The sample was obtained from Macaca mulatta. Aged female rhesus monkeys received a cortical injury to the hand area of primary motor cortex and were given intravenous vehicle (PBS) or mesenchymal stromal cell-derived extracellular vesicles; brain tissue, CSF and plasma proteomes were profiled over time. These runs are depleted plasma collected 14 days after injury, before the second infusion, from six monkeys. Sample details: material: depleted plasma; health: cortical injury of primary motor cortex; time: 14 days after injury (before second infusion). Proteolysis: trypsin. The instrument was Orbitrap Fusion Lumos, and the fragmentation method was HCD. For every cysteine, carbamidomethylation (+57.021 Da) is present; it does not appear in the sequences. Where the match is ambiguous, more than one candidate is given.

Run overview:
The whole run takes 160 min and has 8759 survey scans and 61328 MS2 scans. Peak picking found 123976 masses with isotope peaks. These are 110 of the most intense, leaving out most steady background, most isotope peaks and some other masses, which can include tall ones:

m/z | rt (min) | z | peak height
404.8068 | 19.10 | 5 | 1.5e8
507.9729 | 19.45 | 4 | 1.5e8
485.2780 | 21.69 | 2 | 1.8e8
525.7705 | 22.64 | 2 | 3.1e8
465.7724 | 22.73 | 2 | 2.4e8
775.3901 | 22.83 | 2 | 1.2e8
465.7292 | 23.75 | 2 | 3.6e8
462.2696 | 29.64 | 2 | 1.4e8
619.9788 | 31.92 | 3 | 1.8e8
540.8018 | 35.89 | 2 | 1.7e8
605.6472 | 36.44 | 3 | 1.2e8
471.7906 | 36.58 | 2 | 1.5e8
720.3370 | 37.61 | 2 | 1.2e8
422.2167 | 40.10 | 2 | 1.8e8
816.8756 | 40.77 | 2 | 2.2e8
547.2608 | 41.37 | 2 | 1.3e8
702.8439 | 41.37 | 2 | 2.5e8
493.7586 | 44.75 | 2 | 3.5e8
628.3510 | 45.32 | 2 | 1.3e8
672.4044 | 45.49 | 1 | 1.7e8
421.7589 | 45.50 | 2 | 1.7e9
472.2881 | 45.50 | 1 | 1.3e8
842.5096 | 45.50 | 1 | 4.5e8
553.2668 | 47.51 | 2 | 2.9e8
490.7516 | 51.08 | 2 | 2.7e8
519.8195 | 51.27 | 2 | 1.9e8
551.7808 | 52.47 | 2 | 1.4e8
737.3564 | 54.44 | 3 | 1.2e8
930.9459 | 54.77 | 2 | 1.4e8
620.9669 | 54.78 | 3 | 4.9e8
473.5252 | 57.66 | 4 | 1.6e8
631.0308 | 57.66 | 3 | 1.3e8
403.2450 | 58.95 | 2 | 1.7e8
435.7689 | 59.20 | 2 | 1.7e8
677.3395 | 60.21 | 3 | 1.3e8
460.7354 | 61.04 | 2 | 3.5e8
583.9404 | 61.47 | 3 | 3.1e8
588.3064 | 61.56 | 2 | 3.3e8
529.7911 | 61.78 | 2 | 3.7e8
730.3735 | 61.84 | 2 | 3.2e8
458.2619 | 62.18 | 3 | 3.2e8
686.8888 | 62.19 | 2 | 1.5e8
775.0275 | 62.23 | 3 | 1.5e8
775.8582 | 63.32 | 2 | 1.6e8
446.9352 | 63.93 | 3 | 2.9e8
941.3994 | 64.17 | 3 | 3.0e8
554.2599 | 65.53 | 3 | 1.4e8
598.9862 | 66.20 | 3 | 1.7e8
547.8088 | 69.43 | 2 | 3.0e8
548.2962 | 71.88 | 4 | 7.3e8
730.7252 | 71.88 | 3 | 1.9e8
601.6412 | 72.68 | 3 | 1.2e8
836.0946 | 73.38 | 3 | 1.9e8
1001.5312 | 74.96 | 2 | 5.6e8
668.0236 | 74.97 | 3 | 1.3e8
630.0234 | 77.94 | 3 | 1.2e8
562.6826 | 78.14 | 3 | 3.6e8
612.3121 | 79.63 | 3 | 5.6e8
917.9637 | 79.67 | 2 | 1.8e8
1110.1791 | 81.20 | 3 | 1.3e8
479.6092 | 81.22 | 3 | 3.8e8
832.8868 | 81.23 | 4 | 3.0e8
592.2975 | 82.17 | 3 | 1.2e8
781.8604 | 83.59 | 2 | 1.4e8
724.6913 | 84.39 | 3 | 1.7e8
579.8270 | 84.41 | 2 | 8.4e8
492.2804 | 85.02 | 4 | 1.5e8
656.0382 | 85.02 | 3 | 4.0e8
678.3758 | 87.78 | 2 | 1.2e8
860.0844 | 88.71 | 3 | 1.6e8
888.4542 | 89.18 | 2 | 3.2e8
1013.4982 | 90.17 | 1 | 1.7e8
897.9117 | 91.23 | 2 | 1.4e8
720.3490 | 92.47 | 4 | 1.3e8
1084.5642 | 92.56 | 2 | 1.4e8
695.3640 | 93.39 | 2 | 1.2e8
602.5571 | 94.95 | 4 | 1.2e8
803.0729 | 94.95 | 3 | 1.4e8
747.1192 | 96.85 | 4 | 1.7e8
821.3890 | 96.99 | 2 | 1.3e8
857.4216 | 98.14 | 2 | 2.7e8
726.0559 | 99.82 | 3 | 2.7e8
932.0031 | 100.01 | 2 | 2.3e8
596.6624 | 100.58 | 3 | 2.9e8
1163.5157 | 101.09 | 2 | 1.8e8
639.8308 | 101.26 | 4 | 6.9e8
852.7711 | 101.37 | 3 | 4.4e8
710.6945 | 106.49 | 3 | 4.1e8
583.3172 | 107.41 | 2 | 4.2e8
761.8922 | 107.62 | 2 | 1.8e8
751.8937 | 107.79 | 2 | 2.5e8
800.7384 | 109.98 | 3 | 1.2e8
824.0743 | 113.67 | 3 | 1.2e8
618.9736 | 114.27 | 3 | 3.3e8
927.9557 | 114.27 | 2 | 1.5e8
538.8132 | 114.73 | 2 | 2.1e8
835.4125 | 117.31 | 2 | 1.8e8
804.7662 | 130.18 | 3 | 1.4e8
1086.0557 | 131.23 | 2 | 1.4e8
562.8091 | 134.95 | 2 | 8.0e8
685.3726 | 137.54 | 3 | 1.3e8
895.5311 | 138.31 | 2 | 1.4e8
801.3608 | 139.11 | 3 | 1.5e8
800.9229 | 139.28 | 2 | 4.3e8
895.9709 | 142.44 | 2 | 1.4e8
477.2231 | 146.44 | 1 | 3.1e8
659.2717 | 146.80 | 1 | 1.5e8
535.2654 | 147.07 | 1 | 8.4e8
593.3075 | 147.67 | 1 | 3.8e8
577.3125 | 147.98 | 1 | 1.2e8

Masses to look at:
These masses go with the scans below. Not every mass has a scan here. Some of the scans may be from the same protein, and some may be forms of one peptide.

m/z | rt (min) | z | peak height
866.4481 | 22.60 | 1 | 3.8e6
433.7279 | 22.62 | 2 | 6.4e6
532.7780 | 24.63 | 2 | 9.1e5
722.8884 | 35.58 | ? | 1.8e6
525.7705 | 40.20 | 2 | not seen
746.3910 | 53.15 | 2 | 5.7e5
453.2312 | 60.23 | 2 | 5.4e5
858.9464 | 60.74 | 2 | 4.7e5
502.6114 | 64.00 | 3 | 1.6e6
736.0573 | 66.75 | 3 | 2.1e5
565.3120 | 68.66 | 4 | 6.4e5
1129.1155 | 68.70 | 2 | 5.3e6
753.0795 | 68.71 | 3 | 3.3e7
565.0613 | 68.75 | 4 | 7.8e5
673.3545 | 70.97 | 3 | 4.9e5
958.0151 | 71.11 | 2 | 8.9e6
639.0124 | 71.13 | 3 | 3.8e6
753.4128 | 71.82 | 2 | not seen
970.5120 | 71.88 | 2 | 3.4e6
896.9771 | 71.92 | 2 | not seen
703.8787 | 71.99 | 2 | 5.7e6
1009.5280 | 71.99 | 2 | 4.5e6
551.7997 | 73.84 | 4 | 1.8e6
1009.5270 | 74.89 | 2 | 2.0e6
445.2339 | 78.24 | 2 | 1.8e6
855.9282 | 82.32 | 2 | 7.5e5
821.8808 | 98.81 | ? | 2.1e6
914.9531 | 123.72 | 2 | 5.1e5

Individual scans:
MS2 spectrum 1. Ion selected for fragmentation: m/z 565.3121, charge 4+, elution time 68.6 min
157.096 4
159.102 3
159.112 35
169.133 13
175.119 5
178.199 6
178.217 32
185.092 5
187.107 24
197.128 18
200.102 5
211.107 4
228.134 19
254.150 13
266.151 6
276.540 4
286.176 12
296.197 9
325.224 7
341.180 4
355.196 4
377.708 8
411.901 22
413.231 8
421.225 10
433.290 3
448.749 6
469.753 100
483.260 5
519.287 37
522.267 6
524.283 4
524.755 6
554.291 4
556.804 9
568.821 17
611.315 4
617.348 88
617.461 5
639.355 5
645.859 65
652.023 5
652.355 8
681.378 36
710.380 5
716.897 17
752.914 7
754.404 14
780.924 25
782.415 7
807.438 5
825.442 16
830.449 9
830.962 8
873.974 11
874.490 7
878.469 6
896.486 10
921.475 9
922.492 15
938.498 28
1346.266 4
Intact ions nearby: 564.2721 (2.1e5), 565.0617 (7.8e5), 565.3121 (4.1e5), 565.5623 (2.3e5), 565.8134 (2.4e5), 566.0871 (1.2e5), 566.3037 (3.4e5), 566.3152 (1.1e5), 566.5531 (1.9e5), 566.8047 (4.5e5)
Rank 1: SVVQPSVGAAAGPVVPPCPGRVR selected as M+1, 99%
Peaks accounted for:
m/z 175.119: y1
m/z 421.225: y7++
m/z 938.498: y8
m/z 469.753: y8++
m/z 519.287: y9++
m/z 568.821: y10++
m/z 617.348: y11++
m/z 411.901: y11+++
m/z 645.859: y12++
m/z 681.378: y13++
m/z 716.897: y14++
m/z 780.924: y16++
m/z 830.449: y17++
m/z 873.974: y18++
m/z 922.492: y19++
m/z 187.107: b2
m/z 286.176: b3
m/z 754.404: b8
m/z 825.442: b9
m/z 896.486: b10
m/z 921.475: y8-NH3
m/z 807.438: b9-H2O
m/z 878.469: b10-H2O
m/z 159.112: a2
m/z 157.096: internal-VG
m/z 169.133: internal-PV-CO
m/z 185.092: internal-PS
m/z 197.128: internal-PV
m/z 200.102: internal-GAA
m/z 228.134: internal-VQ
m/z 254.150: internal-GPV
m/z 296.197: internal-PVV
m/z 341.180: internal-PSVG
m/z 483.260: internal-PSVGAA

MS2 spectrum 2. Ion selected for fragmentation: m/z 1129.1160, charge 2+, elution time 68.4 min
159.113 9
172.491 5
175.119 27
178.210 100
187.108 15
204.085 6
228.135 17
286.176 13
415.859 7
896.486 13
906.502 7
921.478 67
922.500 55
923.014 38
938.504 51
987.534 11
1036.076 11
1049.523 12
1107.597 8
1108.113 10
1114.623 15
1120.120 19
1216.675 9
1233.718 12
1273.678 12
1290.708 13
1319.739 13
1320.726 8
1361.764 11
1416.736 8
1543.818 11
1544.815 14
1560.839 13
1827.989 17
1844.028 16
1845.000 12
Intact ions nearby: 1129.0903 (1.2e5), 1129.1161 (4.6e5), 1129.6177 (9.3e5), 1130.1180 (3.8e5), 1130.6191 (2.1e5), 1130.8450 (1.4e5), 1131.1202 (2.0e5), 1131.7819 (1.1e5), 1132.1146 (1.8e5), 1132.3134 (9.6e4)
Rank 1: SVVQPSVGAAAGPVVPPCPGRVR, 90%
Peaks accounted for:
m/z 175.119: y1
m/z 938.504: y8
m/z 1290.708: y12
m/z 1361.764: y13
m/z 1560.839: y16
m/z 1844.028: y19
m/z 922.500: y19++
m/z 1036.076: y21++
m/z 187.108: b2
m/z 286.176: b3
m/z 896.486: b10
m/z 1319.739: b15
m/z 921.478: y8-NH3
m/z 1216.675: y11-NH3
m/z 1273.678: y12-NH3
m/z 1543.818: y16-NH3
m/z 159.113: a2
m/z 1120.120: precursor-H2O++
m/z 228.135: internal-VQ
m/z 1544.815: y16-NH3 iso1

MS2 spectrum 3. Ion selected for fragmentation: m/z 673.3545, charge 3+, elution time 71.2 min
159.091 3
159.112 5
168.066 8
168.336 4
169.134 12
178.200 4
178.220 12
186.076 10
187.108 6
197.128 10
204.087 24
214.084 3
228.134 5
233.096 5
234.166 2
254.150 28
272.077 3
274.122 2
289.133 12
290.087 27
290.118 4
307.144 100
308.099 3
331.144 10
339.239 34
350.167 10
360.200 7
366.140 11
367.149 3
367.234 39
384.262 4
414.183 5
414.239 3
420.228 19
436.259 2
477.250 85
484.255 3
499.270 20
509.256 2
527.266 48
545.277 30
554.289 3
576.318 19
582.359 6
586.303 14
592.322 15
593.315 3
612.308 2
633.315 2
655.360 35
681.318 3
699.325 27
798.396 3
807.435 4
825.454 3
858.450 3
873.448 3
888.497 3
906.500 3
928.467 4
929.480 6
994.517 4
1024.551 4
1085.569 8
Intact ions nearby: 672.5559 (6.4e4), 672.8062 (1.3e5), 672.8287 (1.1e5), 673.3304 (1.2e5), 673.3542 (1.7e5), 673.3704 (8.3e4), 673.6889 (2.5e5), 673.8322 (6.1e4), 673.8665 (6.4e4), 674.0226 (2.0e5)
Rank 1: SVVQPSVGAAAGPVVPPCP[Oxidation]GR, 35%
Peaks accounted for:
m/z 699.325: y6
m/z 350.167: y6++
m/z 798.396: y7
m/z 994.517: y9
m/z 187.108: b2
m/z 414.239: b4
m/z 825.454: b9
m/z 1024.551: b12
m/z 807.435: b9-H2O
m/z 159.112: a2

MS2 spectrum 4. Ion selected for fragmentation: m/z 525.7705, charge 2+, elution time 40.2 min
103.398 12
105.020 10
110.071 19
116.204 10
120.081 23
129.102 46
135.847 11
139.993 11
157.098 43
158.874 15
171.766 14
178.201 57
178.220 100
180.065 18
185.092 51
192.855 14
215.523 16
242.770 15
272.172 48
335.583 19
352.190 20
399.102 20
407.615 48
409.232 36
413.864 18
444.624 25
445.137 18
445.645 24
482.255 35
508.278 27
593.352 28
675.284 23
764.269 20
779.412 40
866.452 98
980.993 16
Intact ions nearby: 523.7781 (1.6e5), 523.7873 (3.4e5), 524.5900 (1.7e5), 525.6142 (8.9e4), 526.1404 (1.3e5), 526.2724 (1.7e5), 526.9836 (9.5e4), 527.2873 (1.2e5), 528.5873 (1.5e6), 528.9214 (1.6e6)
Rank 1: SPSGEALHPR, 99%
Peaks accounted for:
m/z 272.172: y2
m/z 409.232: y3
m/z 593.352: y5
m/z 779.412: y7
m/z 866.452: y8
m/z 482.255: y9++
m/z 185.092: b2
m/z 157.098: a2
m/z 110.071: imm. H

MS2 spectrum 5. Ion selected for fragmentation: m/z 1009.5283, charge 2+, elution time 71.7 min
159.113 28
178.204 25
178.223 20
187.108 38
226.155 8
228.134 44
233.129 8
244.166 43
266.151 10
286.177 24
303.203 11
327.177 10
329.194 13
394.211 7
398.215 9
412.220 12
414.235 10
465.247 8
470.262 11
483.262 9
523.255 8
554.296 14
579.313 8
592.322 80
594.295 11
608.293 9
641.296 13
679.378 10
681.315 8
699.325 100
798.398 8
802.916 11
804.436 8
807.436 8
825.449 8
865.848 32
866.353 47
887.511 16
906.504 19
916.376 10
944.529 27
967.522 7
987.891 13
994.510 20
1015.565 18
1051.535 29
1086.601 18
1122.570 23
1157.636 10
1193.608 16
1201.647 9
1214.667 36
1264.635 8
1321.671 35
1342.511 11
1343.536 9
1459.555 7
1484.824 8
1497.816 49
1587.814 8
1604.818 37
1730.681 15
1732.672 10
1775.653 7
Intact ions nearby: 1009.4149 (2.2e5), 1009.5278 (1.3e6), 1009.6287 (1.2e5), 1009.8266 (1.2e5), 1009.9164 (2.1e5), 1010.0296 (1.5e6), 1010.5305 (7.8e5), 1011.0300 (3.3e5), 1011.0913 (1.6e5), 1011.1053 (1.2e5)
Rank 1: SVVQPSVGAAAGPVVPPCP[Oxidation]GR, 25% / SVVQPSVGAAAGPVVP[Oxidation]PCPGR, 25% / SVVQPSVGAAAGPVVPP[Oxidation]CPGR, 25%
These differ only in where the modification sits.
Peaks accounted for under the best match:
m/z 699.325: y6
m/z 798.398: y7
m/z 994.510: y9
m/z 1051.535: y10
m/z 1122.570: y11
m/z 1193.608: y12
m/z 1264.635: y13
m/z 1321.671: y14
m/z 1604.818: y17
m/z 802.916: y17++
m/z 187.108: b2
m/z 286.177: b3
m/z 414.235: b4
m/z 825.449: b9
m/z 967.522: b11
m/z 327.177: y3-H2O
m/z 679.378: b7-H2O
m/z 807.436: b9-H2O
m/z 159.113: a2
m/z 228.134: internal-VGA
m/z 412.220: internal-VQPS

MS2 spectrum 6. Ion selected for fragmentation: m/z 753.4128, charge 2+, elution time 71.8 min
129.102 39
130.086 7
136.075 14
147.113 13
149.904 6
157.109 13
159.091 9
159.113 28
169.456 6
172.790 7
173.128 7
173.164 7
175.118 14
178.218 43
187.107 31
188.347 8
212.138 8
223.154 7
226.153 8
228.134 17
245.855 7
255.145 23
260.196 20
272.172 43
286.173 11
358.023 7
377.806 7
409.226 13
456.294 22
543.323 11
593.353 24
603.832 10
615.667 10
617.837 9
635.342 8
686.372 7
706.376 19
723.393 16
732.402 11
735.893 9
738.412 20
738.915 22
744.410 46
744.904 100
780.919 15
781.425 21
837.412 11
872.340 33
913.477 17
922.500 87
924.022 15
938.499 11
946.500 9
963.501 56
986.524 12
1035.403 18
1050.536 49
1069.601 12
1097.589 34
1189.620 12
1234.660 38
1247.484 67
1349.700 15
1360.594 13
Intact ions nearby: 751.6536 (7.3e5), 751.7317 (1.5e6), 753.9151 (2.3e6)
Compared with scan 4, the neutral mass is about 455.28 Da heavier. The peaks in common include scan 4's y2, y3 and y5.
Rank 1: VSLRSPSGEALHPR, 99%
Peaks accounted for:
m/z 175.118: y1
m/z 272.172: y2
m/z 409.226: y3
m/z 593.353: y5
m/z 963.501: y9
m/z 1050.536: y10
m/z 603.832: y11++
m/z 187.107: b2
m/z 456.294: b4
m/z 543.323: b5
m/z 913.477: b9
m/z 1097.589: b11
m/z 1234.660: b12
m/z 617.837: b12++
m/z 157.109: y1-H2O
m/z 255.145: y2-NH3
m/z 1189.620: y11-NH3
m/z 159.113: a2
m/z 1069.601: a11
m/z 744.410: precursor-H2O++
m/z 744.904: precursor-NH3++

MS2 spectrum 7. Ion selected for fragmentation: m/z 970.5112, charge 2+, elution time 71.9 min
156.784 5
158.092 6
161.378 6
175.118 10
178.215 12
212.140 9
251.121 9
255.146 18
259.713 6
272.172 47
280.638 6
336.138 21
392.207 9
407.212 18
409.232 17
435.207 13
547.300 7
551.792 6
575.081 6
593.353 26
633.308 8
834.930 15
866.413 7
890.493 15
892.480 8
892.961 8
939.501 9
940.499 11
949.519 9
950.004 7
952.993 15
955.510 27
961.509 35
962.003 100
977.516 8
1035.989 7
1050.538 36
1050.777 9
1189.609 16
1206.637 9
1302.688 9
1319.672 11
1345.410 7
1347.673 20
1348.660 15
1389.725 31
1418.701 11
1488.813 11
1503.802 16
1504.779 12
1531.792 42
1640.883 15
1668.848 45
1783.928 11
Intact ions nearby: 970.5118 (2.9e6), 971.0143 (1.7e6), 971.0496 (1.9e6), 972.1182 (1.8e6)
Compared with scan 6, this peptide measures about 434.20 Da heavier. Recurring here: that scan's y1, y2, y3, y5 and y10. Shifted by that mass: that scan's b4 to 890.493 (b8 here), b5 to 977.516 (b9 here), b9 to 1347.673 (b13 here), b11 to 1531.792 (b15 here), b12 to 1668.848 (b16 here).
Rank 1: FMGVVSLRSPSGEALHPR, 99%
Peaks accounted for:
m/z 175.118: y1
m/z 272.172: y2
m/z 409.232: y3
m/z 593.353: y5
m/z 1050.538: y10
m/z 1206.637: y11
m/z 336.138: b3
m/z 435.207: b4
m/z 890.493: b8
m/z 977.516: b9
m/z 1347.673: b13
m/z 1418.701: b14
m/z 1531.792: b15
m/z 1668.848: b16
m/z 834.930: b16++
m/z 158.092: y1-NH3
m/z 255.146: y2-NH3
m/z 392.207: y3-NH3
m/z 1189.609: y11-NH3
m/z 1302.688: y12-NH3
m/z 1389.725: y13-NH3
m/z 251.121: a2
m/z 407.212: a4
m/z 1319.672: a13
m/z 1503.802: a15
m/z 961.509: precursor-H2O++
m/z 962.003: precursor-NH3++

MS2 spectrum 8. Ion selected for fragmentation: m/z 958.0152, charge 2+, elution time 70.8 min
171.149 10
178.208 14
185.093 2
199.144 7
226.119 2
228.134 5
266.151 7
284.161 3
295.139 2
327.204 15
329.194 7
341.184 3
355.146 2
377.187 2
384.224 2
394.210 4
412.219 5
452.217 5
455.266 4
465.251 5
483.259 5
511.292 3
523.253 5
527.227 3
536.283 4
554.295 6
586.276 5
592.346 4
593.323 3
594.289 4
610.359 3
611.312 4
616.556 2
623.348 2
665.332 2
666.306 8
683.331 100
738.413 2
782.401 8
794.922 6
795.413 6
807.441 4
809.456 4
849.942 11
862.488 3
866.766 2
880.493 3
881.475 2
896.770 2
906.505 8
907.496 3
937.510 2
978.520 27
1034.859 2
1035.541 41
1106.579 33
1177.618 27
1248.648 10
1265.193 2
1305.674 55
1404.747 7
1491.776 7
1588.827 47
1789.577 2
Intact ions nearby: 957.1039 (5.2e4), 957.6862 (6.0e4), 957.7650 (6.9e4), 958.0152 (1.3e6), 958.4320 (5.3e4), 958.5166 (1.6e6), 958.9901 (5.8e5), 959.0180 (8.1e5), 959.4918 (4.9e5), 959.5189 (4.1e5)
Rank 1: VVQPSVGAAAGPVVPPCPGR, 99%
Peaks accounted for:
m/z 329.194: y3
m/z 586.276: y5
m/z 683.331: y6
m/z 782.401: y7
m/z 881.475: y8
m/z 978.520: y9
m/z 1035.541: y10
m/z 1106.579: y11
m/z 1177.618: y12
m/z 1248.648: y13
m/z 1305.674: y14
m/z 1404.747: y15
m/z 1491.776: y16
m/z 1588.827: y17
m/z 794.922: y17++
m/z 199.144: b2
m/z 327.204: b3
m/z 511.292: b5
m/z 610.359: b6
m/z 738.413: b8
m/z 809.456: b9
m/z 880.493: b10
m/z 937.510: b11
m/z 666.306: y6-NH3
m/z 849.942: y18-H2O++
m/z 592.346: b6-H2O
m/z 593.323: b6-NH3
m/z 862.488: b10-H2O
m/z 171.149: a2
m/z 185.093: internal-PS
m/z 226.119: internal-QP
m/z 228.134: internal-VQ
m/z 266.151: internal-PSV-H2O
m/z 284.161: internal-PSV
m/z 341.184: internal-PSVG
m/z 355.146: internal-PPC
m/z 412.219: internal-VQPS
m/z 483.259: internal-PSVGAA

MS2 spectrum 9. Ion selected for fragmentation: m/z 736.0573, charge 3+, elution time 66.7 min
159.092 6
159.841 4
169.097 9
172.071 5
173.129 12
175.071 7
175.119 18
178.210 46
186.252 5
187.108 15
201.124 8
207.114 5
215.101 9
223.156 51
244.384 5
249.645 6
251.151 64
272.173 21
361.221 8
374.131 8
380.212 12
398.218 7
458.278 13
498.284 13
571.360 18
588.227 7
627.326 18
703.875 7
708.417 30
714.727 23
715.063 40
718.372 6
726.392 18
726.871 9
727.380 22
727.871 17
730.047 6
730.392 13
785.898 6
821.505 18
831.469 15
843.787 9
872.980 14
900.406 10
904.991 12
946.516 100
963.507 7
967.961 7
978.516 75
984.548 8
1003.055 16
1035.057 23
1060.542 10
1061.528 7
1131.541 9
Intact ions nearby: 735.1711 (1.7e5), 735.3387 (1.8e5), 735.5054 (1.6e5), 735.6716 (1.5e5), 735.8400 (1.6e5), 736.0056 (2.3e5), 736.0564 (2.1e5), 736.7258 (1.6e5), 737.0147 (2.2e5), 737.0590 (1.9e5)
Against scan 6, this peptide measures about 700.34 Da heavier. Recurring here: scan 6's y1, y2 and y9.
Rank 1: HLFM[Oxidation]GVVSLRSPSGEALHPR, 90%
Peaks accounted for:
m/z 175.119: y1
m/z 272.173: y2
m/z 963.507: y9
m/z 703.875: y13++
m/z 831.469: y16++
m/z 904.991: y17++
m/z 978.516: y18++
m/z 1035.057: y19++
m/z 251.151: b2
m/z 398.218: b3
m/z 872.980: y17-CH4SO++
m/z 946.516: y18-CH4SO++
m/z 1003.055: y19-CH4SO++
m/z 380.212: b3-H2O
m/z 223.156: a2
m/z 714.727: precursor-CH4SO+++
m/z 730.047: precursor-H2O+++
m/z 730.392: precursor-NH3+++
m/z 715.063: precursor-CH4SO+++ iso1

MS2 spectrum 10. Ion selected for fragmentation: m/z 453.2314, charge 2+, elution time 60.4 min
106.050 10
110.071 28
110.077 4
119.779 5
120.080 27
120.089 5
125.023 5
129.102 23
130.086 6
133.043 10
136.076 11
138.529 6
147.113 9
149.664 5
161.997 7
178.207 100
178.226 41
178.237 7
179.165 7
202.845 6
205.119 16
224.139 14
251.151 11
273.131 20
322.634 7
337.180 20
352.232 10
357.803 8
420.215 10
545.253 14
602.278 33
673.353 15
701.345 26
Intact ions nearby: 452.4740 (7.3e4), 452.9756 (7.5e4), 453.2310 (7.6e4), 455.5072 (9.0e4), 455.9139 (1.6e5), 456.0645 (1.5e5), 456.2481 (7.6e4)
Rank 1: HLFM[Oxidation]GVVS, 99%
Peaks accounted for:
m/z 106.050: y1
m/z 205.119: y2
m/z 251.151: b2
m/z 545.253: b4
m/z 273.131: b4++
m/z 602.278: b5
m/z 701.345: b6
m/z 673.353: a6
m/z 110.071: imm. H
m/z 120.080: imm. F

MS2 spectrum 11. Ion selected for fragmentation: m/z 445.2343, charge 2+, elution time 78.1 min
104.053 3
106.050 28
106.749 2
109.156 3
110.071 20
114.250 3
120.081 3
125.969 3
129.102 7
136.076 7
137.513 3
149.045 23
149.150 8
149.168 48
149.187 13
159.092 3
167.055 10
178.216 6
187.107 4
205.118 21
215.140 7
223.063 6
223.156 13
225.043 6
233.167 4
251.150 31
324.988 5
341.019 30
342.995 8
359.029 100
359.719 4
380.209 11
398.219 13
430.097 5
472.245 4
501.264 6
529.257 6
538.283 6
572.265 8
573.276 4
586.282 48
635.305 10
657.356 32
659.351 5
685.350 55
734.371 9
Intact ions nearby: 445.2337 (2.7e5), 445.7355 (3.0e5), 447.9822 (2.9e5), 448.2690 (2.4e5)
Against scan 10, the neutral mass is about 15.99 Da lighter. The peaks in common include scan 10's b2, y1 and y2. Shifted by that mass: that scan's b4 to 529.257, b5 to 586.282, b6 to 685.350.
Rank 1: HLFMGVVS, 99%
Peaks accounted for:
m/z 106.050: y1
m/z 205.118: y2
m/z 251.150: b2
m/z 398.219: b3
m/z 529.257: b4
m/z 586.282: b5
m/z 685.350: b6
m/z 187.107: y2-H2O
m/z 380.209: b3-H2O
m/z 223.156: a2
m/z 501.264: a4
m/z 657.356: a6
m/z 104.053: imm. M
m/z 110.071: imm. H
m/z 120.081: imm. F

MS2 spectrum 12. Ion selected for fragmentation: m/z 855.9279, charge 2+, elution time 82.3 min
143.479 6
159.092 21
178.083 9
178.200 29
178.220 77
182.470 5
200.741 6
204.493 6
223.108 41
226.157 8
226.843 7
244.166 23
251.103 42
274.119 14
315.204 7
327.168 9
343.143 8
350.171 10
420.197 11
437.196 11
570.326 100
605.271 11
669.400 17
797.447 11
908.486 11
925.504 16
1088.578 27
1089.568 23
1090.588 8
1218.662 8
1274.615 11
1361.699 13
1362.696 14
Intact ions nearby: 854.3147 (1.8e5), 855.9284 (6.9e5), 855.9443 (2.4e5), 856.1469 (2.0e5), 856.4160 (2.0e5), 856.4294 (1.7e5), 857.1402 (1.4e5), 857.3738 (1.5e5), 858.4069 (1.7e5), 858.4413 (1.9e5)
Rank 1: SYVSWYQQVPGTAPK, 99%
Peaks accounted for:
m/z 244.166: y2
m/z 315.204: y3
m/z 570.326: y6
m/z 669.400: y7
m/z 797.447: y8
m/z 925.504: y9
m/z 1088.578: y10
m/z 1361.699: y12
m/z 251.103: b2
m/z 350.171: b3
m/z 437.196: b4
m/z 226.157: y2-H2O
m/z 908.486: y9-NH3
m/z 605.271: b5-H2O
m/z 223.108: a2
m/z 274.119: internal-SW
m/z 327.168: internal-PGTA
m/z 159.092: imm. W
m/z 1362.696: y12 iso1

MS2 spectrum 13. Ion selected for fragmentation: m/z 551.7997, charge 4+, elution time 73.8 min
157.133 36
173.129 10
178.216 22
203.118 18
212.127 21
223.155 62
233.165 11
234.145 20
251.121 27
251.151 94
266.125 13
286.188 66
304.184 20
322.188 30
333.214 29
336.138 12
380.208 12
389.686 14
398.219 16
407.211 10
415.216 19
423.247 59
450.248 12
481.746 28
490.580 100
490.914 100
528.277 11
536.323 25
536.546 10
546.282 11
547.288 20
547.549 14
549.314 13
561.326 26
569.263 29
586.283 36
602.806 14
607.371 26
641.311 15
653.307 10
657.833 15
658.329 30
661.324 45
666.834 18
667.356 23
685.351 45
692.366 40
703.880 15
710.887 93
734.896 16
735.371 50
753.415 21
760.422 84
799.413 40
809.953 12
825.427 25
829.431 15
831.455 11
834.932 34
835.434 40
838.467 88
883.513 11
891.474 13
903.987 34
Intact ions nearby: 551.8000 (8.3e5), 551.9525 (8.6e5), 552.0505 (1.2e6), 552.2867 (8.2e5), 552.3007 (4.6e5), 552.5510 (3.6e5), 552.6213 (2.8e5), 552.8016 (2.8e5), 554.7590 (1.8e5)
Compared with scan 9, this peptide measures about 1.98 Da lighter. The peaks in common include scan 9's b2 and b3. Shifted by that mass, divided by the ion's charge: that scan's y17++ to 903.987.
Rank 1: HLFMGVVSLRSPSGEALHPR[Methyl], 90%
Peaks accounted for:
m/z 286.188: y2
m/z 423.247: y3
m/z 212.127: y3++
m/z 607.371: y5
m/z 304.184: y5++
m/z 710.887: y13++
m/z 760.422: y14++
m/z 809.953: y15++
m/z 838.467: y16++
m/z 903.987: y17++
m/z 251.151: b2
m/z 398.219: b3
m/z 586.283: b5
m/z 685.351: b6
m/z 734.896: b14++
m/z 799.413: b15++
m/z 834.932: b16++
m/z 891.474: b17++
m/z 380.208: b3-H2O
m/z 223.155: a2
m/z 547.549: precursor-NH3++++
m/z 322.188: internal-ALH
m/z 336.138: internal-FMG
m/z 835.434: b16++ iso1

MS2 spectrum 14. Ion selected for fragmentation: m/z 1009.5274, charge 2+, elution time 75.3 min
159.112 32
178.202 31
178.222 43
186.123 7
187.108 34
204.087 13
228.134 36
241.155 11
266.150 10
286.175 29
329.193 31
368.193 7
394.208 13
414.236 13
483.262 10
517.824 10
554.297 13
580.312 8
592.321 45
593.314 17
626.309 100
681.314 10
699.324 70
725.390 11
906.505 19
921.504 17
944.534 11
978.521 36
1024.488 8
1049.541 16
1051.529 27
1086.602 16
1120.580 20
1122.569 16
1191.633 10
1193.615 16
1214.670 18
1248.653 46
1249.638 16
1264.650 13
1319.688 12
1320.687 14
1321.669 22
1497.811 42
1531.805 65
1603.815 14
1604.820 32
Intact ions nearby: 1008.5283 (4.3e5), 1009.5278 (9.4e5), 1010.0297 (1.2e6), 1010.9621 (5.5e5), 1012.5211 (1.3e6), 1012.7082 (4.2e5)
Rank 1: SVVQPSVGAAAGPVVP[Oxidation]PCPGR, 30% / SVVQPSVGAAAGPVVPP[Oxidation]CPGR, 30% / SVVQPSVGAAAGPVVPPCP[Oxidation]GR, 15%
These differ only in where the modification sits.
Peaks accounted for under the best match:
m/z 329.193: y3
m/z 699.324: y6
m/z 1051.529: y10
m/z 1122.569: y11
m/z 1193.615: y12
m/z 1264.650: y13
m/z 1321.669: y14
m/z 1604.820: y17
m/z 187.108: b2
m/z 286.175: b3
m/z 414.236: b4
m/z 580.312: b6-H2O
m/z 159.112: a2
m/z 228.134: internal-VGA

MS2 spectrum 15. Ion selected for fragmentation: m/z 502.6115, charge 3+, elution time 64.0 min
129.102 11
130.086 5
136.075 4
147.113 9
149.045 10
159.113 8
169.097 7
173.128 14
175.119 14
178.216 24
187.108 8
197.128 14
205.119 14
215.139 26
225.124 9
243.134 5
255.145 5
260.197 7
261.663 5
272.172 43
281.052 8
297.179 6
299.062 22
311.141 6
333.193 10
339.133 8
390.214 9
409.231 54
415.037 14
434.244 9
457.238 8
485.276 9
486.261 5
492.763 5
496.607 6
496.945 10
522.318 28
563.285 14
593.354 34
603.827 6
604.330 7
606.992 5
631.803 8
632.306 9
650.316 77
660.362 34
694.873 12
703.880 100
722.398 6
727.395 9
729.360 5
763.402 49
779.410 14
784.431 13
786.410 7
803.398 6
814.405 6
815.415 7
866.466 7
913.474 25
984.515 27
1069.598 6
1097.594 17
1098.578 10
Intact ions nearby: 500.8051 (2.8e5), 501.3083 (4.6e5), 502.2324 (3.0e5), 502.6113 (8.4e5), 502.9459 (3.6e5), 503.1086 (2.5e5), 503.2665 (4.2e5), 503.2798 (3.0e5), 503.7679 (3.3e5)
Same neutral mass as scan 6, at another charge, but 8 min earlier. The peaks in common include scan 6's b2, b9, b11, y1, y2, y3, y5 and y11++.
Rank 1: VSLRSPSGEALHPR, 99%
Peaks accounted for:
m/z 175.119: y1
m/z 272.172: y2
m/z 409.231: y3
m/z 205.119: y3++
m/z 522.318: y4
m/z 261.663: y4++
m/z 593.354: y5
m/z 297.179: y5++
m/z 722.398: y6
m/z 779.410: y7
m/z 390.214: y7++
m/z 603.827: y11++
m/z 660.362: y12++
m/z 703.880: y13++
m/z 187.108: b2
m/z 784.431: b8
m/z 913.474: b9
m/z 457.238: b9++
m/z 984.515: b10
m/z 492.763: b10++
m/z 1097.594: b11
m/z 255.145: y2-NH3
m/z 694.873: y13-H2O++
m/z 169.097: b2-H2O
m/z 159.113: a2
m/z 1069.598: a11
m/z 496.607: precursor-H2O+++
m/z 496.945: precursor-H2O+++ iso1
m/z 604.330: y11++ iso1

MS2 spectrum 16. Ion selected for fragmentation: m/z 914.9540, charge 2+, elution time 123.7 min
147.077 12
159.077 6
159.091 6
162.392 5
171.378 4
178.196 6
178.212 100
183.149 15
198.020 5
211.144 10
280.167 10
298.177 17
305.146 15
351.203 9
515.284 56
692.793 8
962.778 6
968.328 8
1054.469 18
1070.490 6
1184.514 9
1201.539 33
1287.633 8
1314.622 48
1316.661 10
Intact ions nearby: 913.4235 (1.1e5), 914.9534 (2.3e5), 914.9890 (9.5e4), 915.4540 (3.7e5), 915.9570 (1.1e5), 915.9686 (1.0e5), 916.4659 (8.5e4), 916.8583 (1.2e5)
Rank 1: AHNSVGSGSWAFIPISAGA, 90%
Peaks accounted for:
m/z 147.077: y2
m/z 305.146: y4
m/z 515.284: y6
m/z 1054.469: b11
m/z 1201.539: b12
m/z 1314.622: b13
m/z 1184.514: b12-NH3
m/z 159.077: internal-SA
m/z 183.149: internal-IP-CO
m/z 211.144: internal-IP
m/z 280.167: internal-PIS-H2O
m/z 298.177: internal-PIS
m/z 159.091: imm. W

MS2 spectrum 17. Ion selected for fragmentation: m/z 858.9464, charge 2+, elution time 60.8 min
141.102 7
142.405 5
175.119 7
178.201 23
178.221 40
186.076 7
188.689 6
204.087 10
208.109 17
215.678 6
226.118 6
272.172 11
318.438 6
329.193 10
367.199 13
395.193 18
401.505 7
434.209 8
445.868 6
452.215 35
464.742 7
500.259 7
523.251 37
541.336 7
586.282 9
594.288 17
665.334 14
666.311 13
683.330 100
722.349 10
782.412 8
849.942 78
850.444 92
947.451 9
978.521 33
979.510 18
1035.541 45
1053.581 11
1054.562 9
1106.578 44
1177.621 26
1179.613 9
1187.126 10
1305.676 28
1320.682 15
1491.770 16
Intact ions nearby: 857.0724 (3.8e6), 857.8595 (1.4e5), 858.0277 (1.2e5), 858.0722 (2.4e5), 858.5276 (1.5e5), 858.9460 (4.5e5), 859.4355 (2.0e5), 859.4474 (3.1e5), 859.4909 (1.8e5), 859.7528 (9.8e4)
Compared with scan 8, this peptide measures about 198.14 Da lighter. Recurring here: that scan's y5, y6, y9, y10, y11, y12, y14 and y16.
Rank 1: QPSVGAAAGPVVPPCPGR, 99%
Peaks accounted for:
m/z 175.119: y1
m/z 329.193: y3
m/z 586.282: y5
m/z 683.330: y6
m/z 978.521: y9
m/z 1035.541: y10
m/z 1106.578: y11
m/z 1177.621: y12
m/z 1305.676: y14
m/z 1491.770: y16
m/z 226.118: b2
m/z 666.311: y6-NH3
m/z 208.109: b2-H2O
m/z 395.193: b4-NH3
m/z 452.215: b5-NH3
m/z 523.251: b6-NH3
m/z 594.288: b7-NH3
m/z 665.334: b8-NH3
m/z 722.349: b9-NH3
m/z 849.942: precursor-H2O++
m/z 850.444: precursor-NH3++

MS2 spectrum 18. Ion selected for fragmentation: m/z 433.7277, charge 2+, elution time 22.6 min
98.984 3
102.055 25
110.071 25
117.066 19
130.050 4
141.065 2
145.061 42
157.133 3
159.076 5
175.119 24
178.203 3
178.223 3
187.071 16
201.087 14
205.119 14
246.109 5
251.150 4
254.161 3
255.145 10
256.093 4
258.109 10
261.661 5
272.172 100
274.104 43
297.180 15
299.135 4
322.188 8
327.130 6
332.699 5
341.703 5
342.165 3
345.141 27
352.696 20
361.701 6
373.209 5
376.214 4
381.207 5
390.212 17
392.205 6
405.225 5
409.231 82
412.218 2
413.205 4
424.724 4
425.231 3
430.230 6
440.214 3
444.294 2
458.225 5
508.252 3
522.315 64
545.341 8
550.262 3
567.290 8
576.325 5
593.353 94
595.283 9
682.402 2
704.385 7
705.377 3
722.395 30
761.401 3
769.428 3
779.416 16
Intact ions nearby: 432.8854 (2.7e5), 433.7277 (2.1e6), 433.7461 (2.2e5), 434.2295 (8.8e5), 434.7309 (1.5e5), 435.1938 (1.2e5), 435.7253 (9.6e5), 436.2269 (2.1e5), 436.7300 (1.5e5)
Compared with scan 4, this peptide measures about 184.09 Da lighter. Shared peaks include that scan's y2, y3, y5 and y7. Moved by the same mass, divided by the ion's charge: that scan's y9++ to 390.212 (y7++ here).
Rank 1: SGEALHPR, 99%
Peaks accounted for:
m/z 175.119: y1
m/z 272.172: y2
m/z 409.231: y3
m/z 522.315: y4
m/z 261.661: y4++
m/z 593.353: y5
m/z 297.180: y5++
m/z 722.395: y6
m/z 361.701: y6++
m/z 779.416: y7
m/z 390.212: y7++
m/z 145.061: b2
m/z 274.104: b3
m/z 345.141: b4
m/z 458.225: b5
m/z 595.283: b6
m/z 254.161: y2-H2O
m/z 255.145: y2-NH3
m/z 392.205: y3-NH3
m/z 576.325: y5-NH3
m/z 704.385: y6-H2O
m/z 352.696: y6-H2O++
m/z 761.401: y7-H2O
m/z 381.207: y7-H2O++
m/z 256.093: b3-H2O
m/z 327.130: b4-H2O
m/z 440.214: b5-H2O
m/z 117.066: a2
m/z 246.109: a3
m/z 430.230: a5
m/z 567.290: a6
m/z 424.724: precursor-H2O++
m/z 159.076: internal-GE-CO
m/z 187.071: internal-GE
m/z 201.087: internal-EA
m/z 251.150: internal-LH
m/z 258.109: internal-GEA
m/z 322.188: internal-ALH
m/z 102.055: imm. E
m/z 110.071: imm. H

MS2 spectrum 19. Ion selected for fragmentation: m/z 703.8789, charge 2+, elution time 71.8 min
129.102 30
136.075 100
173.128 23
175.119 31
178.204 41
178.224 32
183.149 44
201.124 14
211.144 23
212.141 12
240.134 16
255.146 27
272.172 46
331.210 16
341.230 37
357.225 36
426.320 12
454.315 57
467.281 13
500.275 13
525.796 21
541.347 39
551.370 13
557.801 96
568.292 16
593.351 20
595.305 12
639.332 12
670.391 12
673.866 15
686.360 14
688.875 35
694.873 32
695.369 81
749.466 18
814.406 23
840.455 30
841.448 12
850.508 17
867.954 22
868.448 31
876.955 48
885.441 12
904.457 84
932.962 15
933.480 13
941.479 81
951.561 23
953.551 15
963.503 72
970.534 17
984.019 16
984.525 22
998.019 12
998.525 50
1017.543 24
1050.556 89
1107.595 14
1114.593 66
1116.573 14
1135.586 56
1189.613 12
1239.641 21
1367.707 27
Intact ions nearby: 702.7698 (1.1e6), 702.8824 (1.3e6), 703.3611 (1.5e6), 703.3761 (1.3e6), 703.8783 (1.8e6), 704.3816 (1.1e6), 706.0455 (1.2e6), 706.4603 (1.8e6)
Compared with scan 6, the neutral mass is about 99.07 Da lighter. The peaks in common include that scan's y1, y2, y5 and y9. Shifted by that mass, divided by the ion's charge: scan 6's b4 to 357.225 (b3 here), b9 to 814.406 (b8 here), b11 to 998.525 (b10 here), b12 to 1135.586 (b11 here), b12++ to 568.292 (b11++ here).
Rank 1: SLRSPSGEALHPR, 99%
Peaks accounted for:
m/z 175.119: y1
m/z 272.172: y2
m/z 593.351: y5
m/z 963.503: y9
m/z 201.124: b2
m/z 357.225: b3
m/z 814.406: b8
m/z 885.441: b9
m/z 998.525: b10
m/z 1135.586: b11
m/z 568.292: b11++
m/z 255.146: y2-NH3
m/z 1189.613: y11-NH3
m/z 595.305: y11-NH3++
m/z 173.128: a2
m/z 970.534: a10
m/z 1107.595: a11
m/z 694.873: precursor-H2O++
m/z 695.369: precursor-NH3++

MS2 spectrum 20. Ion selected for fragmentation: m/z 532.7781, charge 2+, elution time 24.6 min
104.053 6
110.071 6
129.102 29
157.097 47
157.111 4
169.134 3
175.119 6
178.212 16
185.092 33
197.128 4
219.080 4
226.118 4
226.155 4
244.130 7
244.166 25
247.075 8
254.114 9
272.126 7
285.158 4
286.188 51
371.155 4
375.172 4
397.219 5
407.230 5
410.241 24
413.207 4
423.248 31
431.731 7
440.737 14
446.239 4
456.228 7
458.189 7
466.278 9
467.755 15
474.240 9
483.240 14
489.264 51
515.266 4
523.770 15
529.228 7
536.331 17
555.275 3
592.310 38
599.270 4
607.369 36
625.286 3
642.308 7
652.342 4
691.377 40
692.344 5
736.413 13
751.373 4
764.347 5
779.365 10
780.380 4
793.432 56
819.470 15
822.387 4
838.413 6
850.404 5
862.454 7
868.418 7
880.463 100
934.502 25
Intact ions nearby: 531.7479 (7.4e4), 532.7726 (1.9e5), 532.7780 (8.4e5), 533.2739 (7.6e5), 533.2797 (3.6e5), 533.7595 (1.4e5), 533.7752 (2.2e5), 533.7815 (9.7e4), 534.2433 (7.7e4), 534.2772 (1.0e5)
Against scan 4, the neutral mass is about 14.02 Da heavier. The peaks in common include scan 4's b2. Moved by the same mass: that scan's y2 to 286.188, y3 to 423.248, y5 to 607.369, y7 to 793.432, y8 to 880.463.
Rank 1: SPSGEALHPR[Methyl], 55%
Peaks accounted for:
m/z 286.188: y2
m/z 423.248: y3
m/z 536.331: y4
m/z 607.369: y5
m/z 736.413: y6
m/z 793.432: y7
m/z 397.219: y7++
m/z 880.463: y8
m/z 440.737: y8++
m/z 489.264: y9++
m/z 185.092: b2
m/z 272.126: b3
m/z 458.189: b5
m/z 529.228: b6
m/z 642.308: b7
m/z 779.365: b8
m/z 862.454: y8-H2O
m/z 431.731: y8-H2O++
m/z 254.114: b3-H2O
m/z 157.097: a2
m/z 244.130: a3
m/z 751.373: a8
m/z 523.770: precursor-H2O++
m/z 371.155: internal-PSGE
m/z 555.275: internal-PSGEAL
m/z 110.071: imm. H

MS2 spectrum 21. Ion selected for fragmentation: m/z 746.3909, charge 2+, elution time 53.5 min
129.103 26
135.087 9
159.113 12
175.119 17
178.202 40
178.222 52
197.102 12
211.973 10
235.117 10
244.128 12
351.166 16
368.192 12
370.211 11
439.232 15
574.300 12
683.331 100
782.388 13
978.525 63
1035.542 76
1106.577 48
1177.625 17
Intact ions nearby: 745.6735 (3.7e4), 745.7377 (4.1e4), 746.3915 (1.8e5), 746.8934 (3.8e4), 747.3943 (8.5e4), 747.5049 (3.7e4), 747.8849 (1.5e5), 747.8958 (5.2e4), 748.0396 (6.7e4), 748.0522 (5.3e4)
Relative to scan 17, this peptide measures about 225.11 Da lighter. Recurring here: scan 17's y1, y6, y9, y10, y11 and y12.
Rank 1: SVGAAAGPVVPPCPGR, 99%
Peaks accounted for:
m/z 175.119: y1
m/z 683.331: y6
m/z 782.388: y7
m/z 978.525: y9
m/z 1035.542: y10
m/z 1106.577: y11
m/z 1177.625: y12
m/z 244.128: b3
m/z 368.192: b5-H2O
m/z 439.232: b6-H2O
m/z 159.113: a2

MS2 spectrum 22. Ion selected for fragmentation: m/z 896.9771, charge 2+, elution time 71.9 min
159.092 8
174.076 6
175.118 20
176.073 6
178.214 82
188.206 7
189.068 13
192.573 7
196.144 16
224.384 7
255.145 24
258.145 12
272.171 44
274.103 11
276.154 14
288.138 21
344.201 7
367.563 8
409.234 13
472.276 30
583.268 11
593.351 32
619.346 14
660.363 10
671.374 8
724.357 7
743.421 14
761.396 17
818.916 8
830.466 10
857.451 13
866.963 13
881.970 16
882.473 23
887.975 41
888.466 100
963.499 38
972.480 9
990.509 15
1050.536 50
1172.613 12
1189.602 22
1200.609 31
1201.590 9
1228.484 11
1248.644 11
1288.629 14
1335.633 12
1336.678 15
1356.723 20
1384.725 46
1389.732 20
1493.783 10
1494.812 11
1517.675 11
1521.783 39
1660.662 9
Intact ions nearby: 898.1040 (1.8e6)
Compared with scan 7, the neutral mass is about 147.07 Da lighter. The peaks in common include that scan's y1, y2, y3, y5 and y10. Moved by the same mass: that scan's b3 to 189.068 (b2 here), b4 to 288.138 (b3 here), b8 to 743.421 (b7 here), b13 to 1200.609 (b12 here), b15 to 1384.725 (b14 here).
Rank 1: MGVVSLRSPSGEALHPR, 99%
Peaks accounted for:
m/z 175.118: y1
m/z 272.171: y2
m/z 409.234: y3
m/z 593.351: y5
m/z 963.499: y9
m/z 1050.536: y10
m/z 660.363: y12++
m/z 189.068: b2
m/z 288.138: b3
m/z 743.421: b7
m/z 1200.609: b12
m/z 1384.725: b14
m/z 1521.783: b15
m/z 761.396: b15++
m/z 255.145: y2-NH3
m/z 1189.602: y11-NH3
m/z 1389.732: y13-NH3
m/z 1172.613: a12
m/z 1356.723: a14
m/z 1493.783: a15
m/z 887.975: precursor-H2O++
m/z 888.466: precursor-NH3++
m/z 274.103: internal-SGE

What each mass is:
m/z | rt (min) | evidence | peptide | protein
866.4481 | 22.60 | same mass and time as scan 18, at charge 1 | SGEALHPR | AHSG
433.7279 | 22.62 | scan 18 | SGEALHPR | AHSG
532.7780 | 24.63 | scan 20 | SPSGEALHPR[Methyl] (uncertain) | AHSG, if the peptide is right
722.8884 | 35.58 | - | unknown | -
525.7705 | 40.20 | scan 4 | SPSGEALHPR | AHSG
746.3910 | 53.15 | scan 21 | SVGAAAGPVVPPCPGR | AHSG
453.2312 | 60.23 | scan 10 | HLFM[Oxidation]GVVS | AHSG
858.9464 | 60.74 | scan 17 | QPSVGAAAGPVVPPCPGR | AHSG
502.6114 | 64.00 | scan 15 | VSLRSPSGEALHPR | AHSG
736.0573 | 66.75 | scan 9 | HLFM[Oxidation]GVVSLRSPSGEALHPR | AHSG
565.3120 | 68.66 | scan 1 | SVVQPSVGAAAGPVVPPCPGRVR selected as M+1 | AHSG
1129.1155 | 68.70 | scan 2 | SVVQPSVGAAAGPVVPPCPGRVR | AHSG
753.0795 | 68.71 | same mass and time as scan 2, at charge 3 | SVVQPSVGAAAGPVVPPCPGRVR | AHSG
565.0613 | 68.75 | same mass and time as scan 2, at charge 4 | SVVQPSVGAAAGPVVPPCPGRVR | AHSG
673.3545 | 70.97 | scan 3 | SVVQPSVGAAAGPVVPPCP[Oxidation]GR (only a guess) | AHSG, if the peptide is right
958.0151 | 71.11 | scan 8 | VVQPSVGAAAGPVVPPCPGR | AHSG
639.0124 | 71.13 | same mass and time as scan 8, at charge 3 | VVQPSVGAAAGPVVPPCPGR | AHSG
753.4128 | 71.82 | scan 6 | VSLRSPSGEALHPR | AHSG
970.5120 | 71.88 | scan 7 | FMGVVSLRSPSGEALHPR | AHSG
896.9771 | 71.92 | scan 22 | MGVVSLRSPSGEALHPR | AHSG
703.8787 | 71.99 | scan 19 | SLRSPSGEALHPR | AHSG
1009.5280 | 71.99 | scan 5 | SVVQPSVGAAAGPVVPPCP[Oxidation]GR (only a guess) | AHSG, if the peptide is right
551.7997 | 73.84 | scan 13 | HLFMGVVSLRSPSGEALHPR[Methyl] | AHSG
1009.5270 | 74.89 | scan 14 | SVVQPSVGAAAGPVVP[Oxidation]PCPGR (only a guess) | AHSG, if the peptide is right
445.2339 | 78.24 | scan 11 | HLFMGVVS | AHSG
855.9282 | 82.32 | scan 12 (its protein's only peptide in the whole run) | SYVSWYQQVPGTAPK | Immunglobulin light chain variable region (A0A0H4LJI9) (rests on one peptide)
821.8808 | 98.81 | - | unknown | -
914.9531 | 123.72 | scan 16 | AHNSVGSGSWAFIPISAGA | Macrophage colony-stimulating factor 1 receptor (G7MVL9)

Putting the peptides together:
- Scans 1, 2, 4, 6, 7, 8, 9, 10, 11, 13, 15, 17, 18, 19, 21 and 22: 12 peptides of Alpha-2-HS-glycoprotein (AHSG, F6WRS6). These scans cover residues 307-326 and 330-352 of its 356 residues. Scans 3, 5, 14 and 20 may belong here too.